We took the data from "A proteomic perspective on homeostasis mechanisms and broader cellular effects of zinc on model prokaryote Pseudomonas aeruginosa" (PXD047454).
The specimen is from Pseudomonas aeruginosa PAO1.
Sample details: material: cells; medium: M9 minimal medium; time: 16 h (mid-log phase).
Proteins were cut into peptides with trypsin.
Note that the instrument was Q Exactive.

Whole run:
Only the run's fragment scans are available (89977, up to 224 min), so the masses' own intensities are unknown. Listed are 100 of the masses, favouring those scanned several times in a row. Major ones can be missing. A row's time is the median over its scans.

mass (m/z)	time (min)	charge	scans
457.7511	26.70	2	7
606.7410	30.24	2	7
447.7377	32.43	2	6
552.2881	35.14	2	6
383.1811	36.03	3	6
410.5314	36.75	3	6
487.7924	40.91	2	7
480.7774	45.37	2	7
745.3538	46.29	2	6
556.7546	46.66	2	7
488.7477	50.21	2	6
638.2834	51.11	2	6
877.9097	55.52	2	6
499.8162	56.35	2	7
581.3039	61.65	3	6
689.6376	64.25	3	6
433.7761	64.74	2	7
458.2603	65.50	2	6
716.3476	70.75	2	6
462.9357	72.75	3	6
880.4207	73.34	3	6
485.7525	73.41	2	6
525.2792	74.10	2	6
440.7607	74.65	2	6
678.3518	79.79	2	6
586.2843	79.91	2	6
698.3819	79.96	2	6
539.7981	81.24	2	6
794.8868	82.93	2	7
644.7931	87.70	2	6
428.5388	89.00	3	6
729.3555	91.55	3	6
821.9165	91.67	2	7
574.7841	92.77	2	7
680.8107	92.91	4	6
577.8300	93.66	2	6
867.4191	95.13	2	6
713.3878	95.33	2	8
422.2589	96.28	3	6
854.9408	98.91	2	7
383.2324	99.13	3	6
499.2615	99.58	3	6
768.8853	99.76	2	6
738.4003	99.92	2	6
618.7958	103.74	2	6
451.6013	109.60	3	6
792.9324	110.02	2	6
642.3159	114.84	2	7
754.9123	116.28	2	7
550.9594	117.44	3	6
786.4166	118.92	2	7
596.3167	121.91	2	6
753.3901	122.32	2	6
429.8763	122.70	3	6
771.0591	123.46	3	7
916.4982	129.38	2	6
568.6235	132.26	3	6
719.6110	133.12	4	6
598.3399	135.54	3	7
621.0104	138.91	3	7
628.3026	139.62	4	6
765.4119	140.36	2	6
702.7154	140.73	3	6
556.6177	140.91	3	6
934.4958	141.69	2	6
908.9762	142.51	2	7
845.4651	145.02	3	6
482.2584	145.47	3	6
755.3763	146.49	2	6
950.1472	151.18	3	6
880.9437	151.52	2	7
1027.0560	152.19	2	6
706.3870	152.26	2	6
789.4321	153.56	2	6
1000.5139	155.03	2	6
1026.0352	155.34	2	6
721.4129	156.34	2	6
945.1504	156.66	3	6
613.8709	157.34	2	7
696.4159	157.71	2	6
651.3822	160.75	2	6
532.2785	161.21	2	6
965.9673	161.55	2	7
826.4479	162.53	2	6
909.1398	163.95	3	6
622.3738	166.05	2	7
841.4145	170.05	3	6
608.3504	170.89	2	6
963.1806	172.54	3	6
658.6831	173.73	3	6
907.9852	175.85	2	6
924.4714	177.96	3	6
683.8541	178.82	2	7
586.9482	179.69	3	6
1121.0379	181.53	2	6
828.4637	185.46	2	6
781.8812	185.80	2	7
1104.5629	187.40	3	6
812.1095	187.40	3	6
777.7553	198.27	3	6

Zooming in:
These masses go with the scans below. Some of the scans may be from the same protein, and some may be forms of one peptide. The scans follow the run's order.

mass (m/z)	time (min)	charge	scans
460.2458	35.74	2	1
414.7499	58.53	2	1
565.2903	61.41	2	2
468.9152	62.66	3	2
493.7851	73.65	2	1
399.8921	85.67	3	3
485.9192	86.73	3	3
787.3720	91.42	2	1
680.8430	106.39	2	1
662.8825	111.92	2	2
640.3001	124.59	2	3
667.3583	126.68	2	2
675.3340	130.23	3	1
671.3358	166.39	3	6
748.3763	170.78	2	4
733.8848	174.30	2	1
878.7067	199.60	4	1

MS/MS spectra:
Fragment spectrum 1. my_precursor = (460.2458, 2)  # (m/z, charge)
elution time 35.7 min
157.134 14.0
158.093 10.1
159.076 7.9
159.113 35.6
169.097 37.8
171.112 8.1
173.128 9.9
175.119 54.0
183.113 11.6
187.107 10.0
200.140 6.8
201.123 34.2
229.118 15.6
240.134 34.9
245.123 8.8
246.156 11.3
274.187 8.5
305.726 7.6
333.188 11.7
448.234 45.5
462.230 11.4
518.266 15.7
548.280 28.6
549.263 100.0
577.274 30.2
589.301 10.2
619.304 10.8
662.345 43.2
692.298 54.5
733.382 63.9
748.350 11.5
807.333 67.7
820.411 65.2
Matches: {"VSALSEASR": "99%"}
Protein: Probable FAD-dependent monooxygenase (PA5221, Q9HTW9)
Annotated peaks: y5 = 549.263, y8 = 820.411, y7 = 733.382, y1 = 175.119, y6 = 662.345, b2-H2O = 169.097, a2 = 159.113, b3-H2O = 240.134, internal LS = 201.123, y3 = 333.188, internal LS-H2O = 183.113, y4 = 462.230, y1-NH3 = 158.093, b2 = 187.107, internal LS-CO = 173.128, y2-NH3 = 245.123, internal SA = 159.076
Likely interfering peptide: LDDEAMAR/2 at m/z 460.71, with b2 = 229.118, y2 = 246.156, y4 = 448.234, y5 = 577.274, y6 = 692.298, y7 = 807.333

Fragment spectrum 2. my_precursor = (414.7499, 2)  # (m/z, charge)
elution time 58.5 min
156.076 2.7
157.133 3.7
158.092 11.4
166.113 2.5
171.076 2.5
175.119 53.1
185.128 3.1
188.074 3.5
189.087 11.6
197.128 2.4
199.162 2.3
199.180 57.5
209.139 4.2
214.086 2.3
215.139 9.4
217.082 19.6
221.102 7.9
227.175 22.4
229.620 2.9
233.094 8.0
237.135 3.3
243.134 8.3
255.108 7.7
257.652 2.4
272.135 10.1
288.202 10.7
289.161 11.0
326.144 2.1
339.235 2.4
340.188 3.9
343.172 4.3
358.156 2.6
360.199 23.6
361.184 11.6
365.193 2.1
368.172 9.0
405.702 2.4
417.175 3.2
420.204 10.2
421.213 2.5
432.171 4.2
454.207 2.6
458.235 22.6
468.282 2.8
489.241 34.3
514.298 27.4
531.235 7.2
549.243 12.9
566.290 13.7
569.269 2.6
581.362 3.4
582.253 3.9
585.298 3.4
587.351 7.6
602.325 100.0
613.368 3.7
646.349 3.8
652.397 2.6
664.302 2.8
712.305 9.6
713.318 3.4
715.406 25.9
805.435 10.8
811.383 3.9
Matches: {"ILLEANR": "98%"}
Protein: Probable acyl-CoA thiolase (PA4785, Q9HV23)
Annotated peaks: y5 = 602.325, a2 = 199.180, y1 = 175.119, y4 = 489.241, y6 = 715.406, y3 = 360.199, b2 = 227.175, y1-NH3 = 158.092, y2 = 289.161, y2-NH3 = 272.135, internal LE-CO = 215.139, internal LE = 243.134, y3-NH3 = 343.172, y5-NH3 = 585.298

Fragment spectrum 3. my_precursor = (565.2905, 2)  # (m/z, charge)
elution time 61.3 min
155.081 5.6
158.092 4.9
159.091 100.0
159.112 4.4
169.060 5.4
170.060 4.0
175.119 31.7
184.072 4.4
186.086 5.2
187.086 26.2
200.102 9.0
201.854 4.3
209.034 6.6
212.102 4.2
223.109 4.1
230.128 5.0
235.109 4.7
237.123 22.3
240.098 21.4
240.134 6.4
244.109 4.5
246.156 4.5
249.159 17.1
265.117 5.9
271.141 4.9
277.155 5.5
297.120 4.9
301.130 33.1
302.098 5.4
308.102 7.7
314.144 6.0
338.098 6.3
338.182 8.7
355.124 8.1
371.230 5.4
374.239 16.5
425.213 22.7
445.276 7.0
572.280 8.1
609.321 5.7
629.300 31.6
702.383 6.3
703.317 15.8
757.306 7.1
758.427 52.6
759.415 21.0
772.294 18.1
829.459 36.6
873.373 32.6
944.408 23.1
Matches: {"GGWAGQQANLK": "90%"}
Protein: DNA repair protein RadA (radA, P96963)
Annotated peaks: Imm-W = 159.091, y7 = 758.427, y8 = 829.459, b3 = 301.130, y3 = 374.239, y4 = 445.276, internal GQQ = 314.144

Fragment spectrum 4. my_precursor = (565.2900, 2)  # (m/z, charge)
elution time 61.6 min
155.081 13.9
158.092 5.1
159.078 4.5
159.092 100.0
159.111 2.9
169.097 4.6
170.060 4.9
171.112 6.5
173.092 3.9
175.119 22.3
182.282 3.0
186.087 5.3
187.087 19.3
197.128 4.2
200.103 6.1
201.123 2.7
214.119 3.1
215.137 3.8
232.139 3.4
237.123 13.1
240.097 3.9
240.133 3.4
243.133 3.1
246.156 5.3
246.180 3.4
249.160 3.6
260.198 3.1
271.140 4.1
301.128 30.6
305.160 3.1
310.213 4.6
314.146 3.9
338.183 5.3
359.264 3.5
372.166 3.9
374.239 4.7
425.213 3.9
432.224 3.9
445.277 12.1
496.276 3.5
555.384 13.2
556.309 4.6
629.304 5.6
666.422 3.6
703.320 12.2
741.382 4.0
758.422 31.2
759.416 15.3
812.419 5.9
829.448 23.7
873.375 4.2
The same precursor as scan 3 and at about the same time. Shared peaks include that scan's b3, y3, y4, y7 and y8.
Matches: {"GGWAGQQANLK": "99%"}
Protein: DNA repair protein RadA (radA, P96963)
Annotated peaks: Imm-W = 159.092, y7 = 758.422, b3 = 301.128, y8 = 829.448, y4 = 445.277, internal QA = 200.103, y8-NH3 = 812.419, internal GQ = 186.087, internal GQ-CO = 158.092, y3 = 374.239, y5-NH3 = 556.309, y7-NH3 = 741.382, internal GQQ = 314.146, b4 = 372.166, y2 = 260.198

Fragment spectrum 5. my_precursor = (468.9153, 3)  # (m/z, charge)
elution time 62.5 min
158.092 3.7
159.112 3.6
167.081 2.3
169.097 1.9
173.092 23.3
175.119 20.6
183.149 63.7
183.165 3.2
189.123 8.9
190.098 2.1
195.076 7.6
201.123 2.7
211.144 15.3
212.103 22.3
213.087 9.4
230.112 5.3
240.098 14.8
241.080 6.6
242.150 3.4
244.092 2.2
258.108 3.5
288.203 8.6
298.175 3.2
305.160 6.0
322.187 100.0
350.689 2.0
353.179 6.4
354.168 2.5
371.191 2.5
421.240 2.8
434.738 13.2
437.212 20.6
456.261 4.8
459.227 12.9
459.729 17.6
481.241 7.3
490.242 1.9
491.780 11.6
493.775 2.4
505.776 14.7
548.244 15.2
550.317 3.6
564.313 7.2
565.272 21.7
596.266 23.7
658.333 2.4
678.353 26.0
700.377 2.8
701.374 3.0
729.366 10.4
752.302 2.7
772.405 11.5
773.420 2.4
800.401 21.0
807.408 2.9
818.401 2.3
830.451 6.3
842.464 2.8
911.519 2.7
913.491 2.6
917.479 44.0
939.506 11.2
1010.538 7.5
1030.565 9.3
Matches: {"TATTLEQTAAELR": "90%"}
Protein: SDR family oxidoreductase (GNQ20_23225, A0A6A9K596)
Annotated peaks: y8 = 917.479, b2 = 173.092, y1 = 175.119, y2 = 288.203, y1-NH3 = 158.092

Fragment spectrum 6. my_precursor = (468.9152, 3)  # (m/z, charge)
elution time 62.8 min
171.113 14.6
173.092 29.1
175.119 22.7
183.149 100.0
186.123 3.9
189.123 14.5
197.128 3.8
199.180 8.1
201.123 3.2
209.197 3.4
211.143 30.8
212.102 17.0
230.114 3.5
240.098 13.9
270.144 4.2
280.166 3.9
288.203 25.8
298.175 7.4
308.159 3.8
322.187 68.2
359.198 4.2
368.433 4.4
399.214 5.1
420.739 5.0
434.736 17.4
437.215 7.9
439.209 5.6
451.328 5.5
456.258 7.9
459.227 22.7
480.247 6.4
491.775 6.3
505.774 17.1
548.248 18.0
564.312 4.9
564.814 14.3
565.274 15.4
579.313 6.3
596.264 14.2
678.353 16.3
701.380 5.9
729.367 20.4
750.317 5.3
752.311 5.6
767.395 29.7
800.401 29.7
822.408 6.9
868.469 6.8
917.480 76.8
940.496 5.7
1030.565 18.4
The same precursor as scan 5 and at about the same time. Shared peaks include that scan's b2, y1, y2 and y8.
Matches: {"TATTLEQTAAELR": "98%"}
Protein: SDR family oxidoreductase (GNQ20_23225, A0A6A9K596)
Annotated peaks: y8 = 917.480, b2 = 173.092, y2 = 288.203, y1 = 175.119, y9 = 1030.565, y5(2+) = 280.166

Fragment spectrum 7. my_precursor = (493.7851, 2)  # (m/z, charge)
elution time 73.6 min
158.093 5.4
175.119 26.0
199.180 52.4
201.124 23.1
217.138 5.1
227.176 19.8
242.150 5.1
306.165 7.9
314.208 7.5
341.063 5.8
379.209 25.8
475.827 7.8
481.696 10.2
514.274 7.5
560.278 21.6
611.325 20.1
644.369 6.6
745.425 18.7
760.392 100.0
Matches: {"LLSLAEQGR": "95%"}
Protein: Probable acyl-CoA thiolase (PA4785, Q9HV23)
Annotated peaks: y7 = 760.392, a2 = 199.180, y1 = 175.119, internal LS = 201.124, y5 = 560.278, b2 = 227.176, b3 = 314.208, y1-NH3 = 158.093

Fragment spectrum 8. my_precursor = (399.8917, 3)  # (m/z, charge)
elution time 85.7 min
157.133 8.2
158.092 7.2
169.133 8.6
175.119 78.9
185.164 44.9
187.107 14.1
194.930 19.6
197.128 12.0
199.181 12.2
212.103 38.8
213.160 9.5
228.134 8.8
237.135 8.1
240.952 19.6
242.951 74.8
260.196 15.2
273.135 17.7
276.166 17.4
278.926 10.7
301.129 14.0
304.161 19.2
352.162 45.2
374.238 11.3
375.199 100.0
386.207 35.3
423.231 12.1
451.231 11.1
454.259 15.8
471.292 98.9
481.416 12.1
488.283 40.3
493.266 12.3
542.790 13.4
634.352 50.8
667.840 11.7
Matches: {"IVDVHYPNIK": "99%"}
Protein: AAA+ ATPase domain-containing protein (PA2707, Q9I0D5)
Annotated peaks: y4 = 471.292, y5 = 634.352, internal DVH = 352.162, a2 = 185.164, y6(2+) = 386.207, y4-NH3 = 454.259, y2 = 260.196, y9(2+) = 542.790, y3 = 374.238, internal VDVH = 451.231, b2 = 213.160

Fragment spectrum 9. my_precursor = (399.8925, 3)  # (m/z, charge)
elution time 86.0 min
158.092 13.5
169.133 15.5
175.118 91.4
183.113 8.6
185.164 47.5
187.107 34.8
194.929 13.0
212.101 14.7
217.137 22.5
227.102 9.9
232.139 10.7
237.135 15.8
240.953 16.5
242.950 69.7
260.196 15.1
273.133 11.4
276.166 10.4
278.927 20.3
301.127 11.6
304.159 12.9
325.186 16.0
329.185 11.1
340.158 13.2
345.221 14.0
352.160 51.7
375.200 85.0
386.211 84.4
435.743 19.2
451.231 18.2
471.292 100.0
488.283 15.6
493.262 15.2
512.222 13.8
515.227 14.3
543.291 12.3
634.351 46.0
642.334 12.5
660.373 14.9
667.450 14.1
Same precursor as scan 8 and at about the same time. The peaks in common include scan 8's y2, y4, y5 and y6(2+).
Matches: {"IVDVHYPNIK": "99%"}
Protein: AAA+ ATPase domain-containing protein (PA2707, Q9I0D5)
Annotated peaks: y4 = 471.292, y6(2+) = 386.211, internal DVH = 352.160, a2 = 185.164, y5 = 634.351, y7(2+) = 435.743, internal VDVH = 451.231, internal PNI = 325.186, y8(2+) = 493.262, y2 = 260.196, internal DVHY = 515.227, internal HYPN = 512.222

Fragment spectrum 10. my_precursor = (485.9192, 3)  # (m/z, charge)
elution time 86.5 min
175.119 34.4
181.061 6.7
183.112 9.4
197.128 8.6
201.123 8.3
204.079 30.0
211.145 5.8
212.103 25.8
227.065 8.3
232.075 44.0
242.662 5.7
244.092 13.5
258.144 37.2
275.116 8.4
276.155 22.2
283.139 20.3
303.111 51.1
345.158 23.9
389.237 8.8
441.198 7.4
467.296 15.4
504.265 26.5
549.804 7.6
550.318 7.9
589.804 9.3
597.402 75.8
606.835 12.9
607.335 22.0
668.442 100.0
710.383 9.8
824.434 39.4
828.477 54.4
Matches: {"DQNLRPDIDLEK": "90%"}
Protein: Probable acyl-CoA thiolase (PA4785, Q9HV23)
Annotated peaks: y2-H2O = 258.144, y4 = 504.265, y2 = 276.155, b2 = 244.092, y10(2+) = 606.835, y3 = 389.237, b2-NH3 = 227.065, y9(2+) = 549.804

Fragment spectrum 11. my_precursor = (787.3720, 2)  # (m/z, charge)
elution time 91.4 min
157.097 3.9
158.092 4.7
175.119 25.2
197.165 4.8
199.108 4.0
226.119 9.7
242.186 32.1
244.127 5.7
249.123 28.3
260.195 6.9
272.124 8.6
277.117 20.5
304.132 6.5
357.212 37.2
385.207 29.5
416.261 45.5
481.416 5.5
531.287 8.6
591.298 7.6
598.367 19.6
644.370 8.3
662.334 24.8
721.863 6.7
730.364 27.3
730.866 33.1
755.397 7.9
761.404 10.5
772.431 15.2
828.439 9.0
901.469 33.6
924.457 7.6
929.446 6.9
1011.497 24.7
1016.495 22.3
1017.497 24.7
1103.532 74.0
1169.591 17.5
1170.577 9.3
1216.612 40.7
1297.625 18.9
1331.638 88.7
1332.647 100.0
Matches: {"FEGTQSYVATDDLK": "99%"}
Protein: AAA+ ATPase domain-containing protein (PA2707, Q9I0D5)
Annotated peaks: y3-H2O = 357.212, a2 = 249.123, y6 = 662.334, y9 = 1011.497, b2 = 277.117, y12 = 1297.625, y7 = 761.404, y8 = 924.457, y5 = 591.298, y2 = 260.195
Likely interfering peptide: IKDLSDEQIDQLR/2 at m/z 786.91, with y1 = 175.119, b2 = 242.186, y3 = 416.261, y4 = 531.287, y5 = 644.370, y6 = 772.431, y7 = 901.469, y8 = 1016.495, y9 = 1103.532, y10 = 1216.612, y11 = 1331.638

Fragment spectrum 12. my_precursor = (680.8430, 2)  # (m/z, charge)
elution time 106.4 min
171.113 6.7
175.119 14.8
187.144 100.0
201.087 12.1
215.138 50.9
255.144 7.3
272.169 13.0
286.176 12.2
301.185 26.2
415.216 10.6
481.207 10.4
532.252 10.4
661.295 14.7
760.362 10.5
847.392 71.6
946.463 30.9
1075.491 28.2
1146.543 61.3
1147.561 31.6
Matches: {"TLAEVSVEEMPR": "99%"}
Protein: DNA repair protein RadA (radA, P96963)
Annotated peaks: a2 = 187.144, y7 = 847.392, y10 = 1146.543, b2 = 215.138, y8 = 946.463, y9 = 1075.491, y1 = 175.119, y5 = 661.295, y2 = 272.169, b3 = 286.176, internal AE = 201.087, b4 = 415.216, y6 = 760.362, y4 = 532.252, y2-NH3 = 255.144

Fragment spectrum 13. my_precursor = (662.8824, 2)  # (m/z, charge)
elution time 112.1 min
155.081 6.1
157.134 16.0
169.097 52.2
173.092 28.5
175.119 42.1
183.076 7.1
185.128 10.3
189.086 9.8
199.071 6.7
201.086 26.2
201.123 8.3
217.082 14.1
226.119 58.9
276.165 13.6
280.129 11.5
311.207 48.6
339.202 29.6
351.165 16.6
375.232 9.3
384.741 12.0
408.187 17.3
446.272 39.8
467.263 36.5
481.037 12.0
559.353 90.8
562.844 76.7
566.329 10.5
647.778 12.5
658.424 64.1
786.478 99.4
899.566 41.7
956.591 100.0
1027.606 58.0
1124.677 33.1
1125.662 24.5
Matches: {"EAPAGLQVIAVTR": "99%"}
Protein: DNA repair protein RadA (radA, P96963)
Annotated peaks: y9 = 956.591, y7 = 786.478, y5 = 559.353, y11(2+) = 562.844, y6 = 658.424, internal PAG = 226.119, y10 = 1027.606, internal AP = 169.097, y1 = 175.119, y8 = 899.566, y4 = 446.272, internal PAGLQ = 467.263, y11 = 1124.677, internal PAGL = 339.202, a2 = 173.092, b2 = 201.086, b5-H2O = 408.187, b4-H2O = 351.165, internal IA-CO = 157.134, y2 = 276.165, y7-H2O(2+) = 384.741, b3-H2O = 280.129, internal PAGLQV = 566.329, internal IA = 185.128, y3 = 375.232, internal VT = 201.123, b2-H2O = 183.076

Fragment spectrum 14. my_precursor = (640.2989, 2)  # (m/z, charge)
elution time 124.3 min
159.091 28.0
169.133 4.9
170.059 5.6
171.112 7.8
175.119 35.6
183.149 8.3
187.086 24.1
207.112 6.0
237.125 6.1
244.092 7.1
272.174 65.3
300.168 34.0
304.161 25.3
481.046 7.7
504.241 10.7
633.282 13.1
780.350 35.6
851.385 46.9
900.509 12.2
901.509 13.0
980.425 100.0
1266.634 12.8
Matches: {"LWEAFEAEER": "98%"}
Protein: AAA+ ATPase domain-containing protein (PA2707, Q9I0D5)
Annotated peaks: y8 = 980.425, a2 = 272.174, y7 = 851.385, y1 = 175.119, y6 = 780.350, b2 = 300.168, Imm-W = 159.091, y2 = 304.161, y5 = 633.282, y4 = 504.241

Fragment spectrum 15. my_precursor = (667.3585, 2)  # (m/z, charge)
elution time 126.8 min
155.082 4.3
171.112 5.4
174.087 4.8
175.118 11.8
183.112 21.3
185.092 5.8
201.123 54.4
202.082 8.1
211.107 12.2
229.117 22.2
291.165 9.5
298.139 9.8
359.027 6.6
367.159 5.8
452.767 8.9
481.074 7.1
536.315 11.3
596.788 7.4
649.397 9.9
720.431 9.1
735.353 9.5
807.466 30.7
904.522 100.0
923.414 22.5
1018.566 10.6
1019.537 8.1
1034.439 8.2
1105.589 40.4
Matches: {"EVSNPSAIFLTR": "99%"}
Protein: DNA repair protein RadA (radA, P96963)
Annotated peaks: y8 = 904.522, a2 = 201.123, y10 = 1105.589, y7 = 807.466, b2 = 229.117, b2-H2O = 211.107, y1 = 175.118, y4 = 536.315, y9 = 1018.566, y5 = 649.397, b3-H2O = 298.139, y6 = 720.431, y8(2+) = 452.767, internal SN = 202.082, internal PS = 185.092, internal SN-CO = 174.087

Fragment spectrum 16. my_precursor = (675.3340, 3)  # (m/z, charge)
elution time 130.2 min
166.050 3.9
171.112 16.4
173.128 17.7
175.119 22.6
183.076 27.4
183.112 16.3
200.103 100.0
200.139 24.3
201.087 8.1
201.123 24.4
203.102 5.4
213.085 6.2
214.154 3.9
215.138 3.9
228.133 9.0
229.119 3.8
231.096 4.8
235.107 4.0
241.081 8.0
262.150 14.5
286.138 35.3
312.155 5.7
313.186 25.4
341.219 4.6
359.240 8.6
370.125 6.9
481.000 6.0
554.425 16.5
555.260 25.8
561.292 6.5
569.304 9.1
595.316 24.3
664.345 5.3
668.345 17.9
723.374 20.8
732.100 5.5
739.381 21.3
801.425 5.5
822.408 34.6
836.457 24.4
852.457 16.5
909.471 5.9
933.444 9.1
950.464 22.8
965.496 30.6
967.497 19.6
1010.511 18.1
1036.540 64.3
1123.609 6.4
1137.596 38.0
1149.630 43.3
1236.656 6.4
Matches: {"VTEEEEAVGLDLALHNER": "99%"}
Protein: Ammonium transporter (amtB, Q9HTR7)
Annotated peaks: y10 = 1137.596, internal GLD = 286.138, y4 = 555.260, b2 = 201.123, y8-NH3 = 950.464, y1 = 175.119, y6 = 739.381, y8 = 967.497, y5 = 668.345, a2 = 173.128, y7 = 852.457, b2-H2O = 183.112, y10(2+) = 569.304, internal AVG = 228.133, y11 = 1236.656, b3-H2O = 312.155, internal AVGL = 341.219
Likely interfering peptide: AQIAELQSFVSR/2 at m/z 674.86, with b2 = 200.103, y2 = 262.150, b3 = 313.186, y5 = 595.316, y6 = 723.374, y7 = 836.457, y8 = 965.496, y9 = 1036.540

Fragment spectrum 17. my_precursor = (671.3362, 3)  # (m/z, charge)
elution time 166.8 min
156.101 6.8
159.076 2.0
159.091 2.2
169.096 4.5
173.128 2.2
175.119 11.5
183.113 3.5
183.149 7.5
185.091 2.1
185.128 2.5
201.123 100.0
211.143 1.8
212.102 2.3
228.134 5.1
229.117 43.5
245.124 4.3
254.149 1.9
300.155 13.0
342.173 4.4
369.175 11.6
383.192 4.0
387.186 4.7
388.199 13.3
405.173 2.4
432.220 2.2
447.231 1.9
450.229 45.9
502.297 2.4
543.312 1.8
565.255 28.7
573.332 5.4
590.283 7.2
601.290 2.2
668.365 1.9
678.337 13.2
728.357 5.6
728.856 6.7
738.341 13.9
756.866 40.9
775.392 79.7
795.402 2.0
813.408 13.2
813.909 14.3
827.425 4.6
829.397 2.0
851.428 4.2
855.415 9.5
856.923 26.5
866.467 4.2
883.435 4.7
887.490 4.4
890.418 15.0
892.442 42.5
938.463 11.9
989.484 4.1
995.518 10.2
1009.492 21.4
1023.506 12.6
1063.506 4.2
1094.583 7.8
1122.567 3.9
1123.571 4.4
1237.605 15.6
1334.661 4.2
Matches: unidentified

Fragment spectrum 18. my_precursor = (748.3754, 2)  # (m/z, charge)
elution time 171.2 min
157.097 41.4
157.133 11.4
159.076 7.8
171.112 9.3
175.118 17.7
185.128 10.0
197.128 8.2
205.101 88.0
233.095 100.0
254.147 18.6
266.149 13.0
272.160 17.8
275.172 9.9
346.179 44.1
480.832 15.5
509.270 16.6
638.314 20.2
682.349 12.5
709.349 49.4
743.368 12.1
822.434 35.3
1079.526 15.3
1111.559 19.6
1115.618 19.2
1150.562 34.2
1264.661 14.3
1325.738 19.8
Matches: {"TMLAEQLAESFGAK": "99%"}
Protein: AAA+ ATPase domain-containing protein (PA2707, Q9I0D5)
Annotated peaks: b2 = 233.095, a2 = 205.101, y7 = 709.349, b3 = 346.179, y8 = 822.434, y11 = 1150.562, y6 = 638.314, y5 = 509.270, y10 = 1079.526, internal LA-CO = 157.133, internal LA = 185.128, y3 = 275.172

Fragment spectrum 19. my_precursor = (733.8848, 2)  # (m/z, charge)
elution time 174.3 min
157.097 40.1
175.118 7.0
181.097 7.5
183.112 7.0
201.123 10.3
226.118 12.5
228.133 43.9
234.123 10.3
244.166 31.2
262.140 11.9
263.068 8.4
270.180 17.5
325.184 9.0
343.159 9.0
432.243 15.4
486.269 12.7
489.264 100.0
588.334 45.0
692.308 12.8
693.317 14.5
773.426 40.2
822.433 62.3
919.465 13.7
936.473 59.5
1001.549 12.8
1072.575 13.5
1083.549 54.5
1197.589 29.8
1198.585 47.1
Matches: {"GVLNFNSFVGGLDK": "99%"}
Protein: Ammonium transporter (amtB, Q9HTR7)
Annotated peaks: y5 = 489.264, y8 = 822.433, y9 = 936.473, y10 = 1083.549, y6 = 588.334, internal LN = 228.133, b2 = 157.097, y11 = 1197.589, b3 = 270.180, y4 = 432.243, y2 = 262.140, internal GGLD = 343.159

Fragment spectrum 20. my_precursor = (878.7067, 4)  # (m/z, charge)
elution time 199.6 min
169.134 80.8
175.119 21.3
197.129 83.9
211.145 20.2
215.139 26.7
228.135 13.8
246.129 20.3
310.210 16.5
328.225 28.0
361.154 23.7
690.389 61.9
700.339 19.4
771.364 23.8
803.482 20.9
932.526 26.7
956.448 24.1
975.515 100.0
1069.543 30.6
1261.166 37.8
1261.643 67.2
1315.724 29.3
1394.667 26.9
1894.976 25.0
Matches: not identified

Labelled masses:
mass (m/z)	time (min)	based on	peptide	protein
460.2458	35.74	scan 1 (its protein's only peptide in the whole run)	VSALSEASR	Probable FAD-dependent monooxygenase (Q9HTW9) (rests on one peptide)
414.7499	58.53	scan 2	ILLEANR	Probable acyl-CoA thiolase (Q9HV23)
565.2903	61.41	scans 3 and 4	GGWAGQQANLK	radA
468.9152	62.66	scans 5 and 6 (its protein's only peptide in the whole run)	TATTLEQTAAELR	SDR family oxidoreductase (A0A6A9K596) (rests on one peptide)
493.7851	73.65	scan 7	LLSLAEQGR	Probable acyl-CoA thiolase (Q9HV23)
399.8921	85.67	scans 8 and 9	IVDVHYPNIK	AAA+ ATPase domain-containing protein (Q9I0D5)
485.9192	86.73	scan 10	DQNLRPDIDLEK	Probable acyl-CoA thiolase (Q9HV23)
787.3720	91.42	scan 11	FEGTQSYVATDDLK	AAA+ ATPase domain-containing protein (Q9I0D5)
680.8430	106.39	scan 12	TLAEVSVEEMPR	radA
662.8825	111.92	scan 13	EAPAGLQVIAVTR	radA
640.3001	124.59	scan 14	LWEAFEAEER	AAA+ ATPase domain-containing protein (Q9I0D5)
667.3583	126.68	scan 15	EVSNPSAIFLTR	radA
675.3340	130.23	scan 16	VTEEEEAVGLDLALHNER	amtB
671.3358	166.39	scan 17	unlabelled	-
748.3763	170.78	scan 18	TMLAEQLAESFGAK	AAA+ ATPase domain-containing protein (Q9I0D5)
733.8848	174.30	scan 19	GVLNFNSFVGGLDK	amtB
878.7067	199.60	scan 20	unlabelled	-

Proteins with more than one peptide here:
- Scans 2, 7 and 10: 3 peptides of Probable acyl-CoA thiolase (PA4785, Q9HV23). These scans cover residues 135-141, 227-238 and 398-406 of its 425 residues.
- Scans 3, 4, 12, 13 and 15: 4 peptides of DNA repair protein RadA (radA, P96963). These scans cover residues 48-70, 273-284 and 431-443 of its 453 residues.
- Scans 8, 9, 11, 14 and 18: 4 peptides of AAA+ ATPase domain-containing protein (PA2707, Q9I0D5). These scans cover residues 3-16, 40-53, 100-109 and 188-197 of its 281 residues.
- Scans 16 and 19: 2 peptides of Ammonium transporter (amtB, Q9HTR7). These scans cover residues 100-113 and 421-438 of its 442 residues.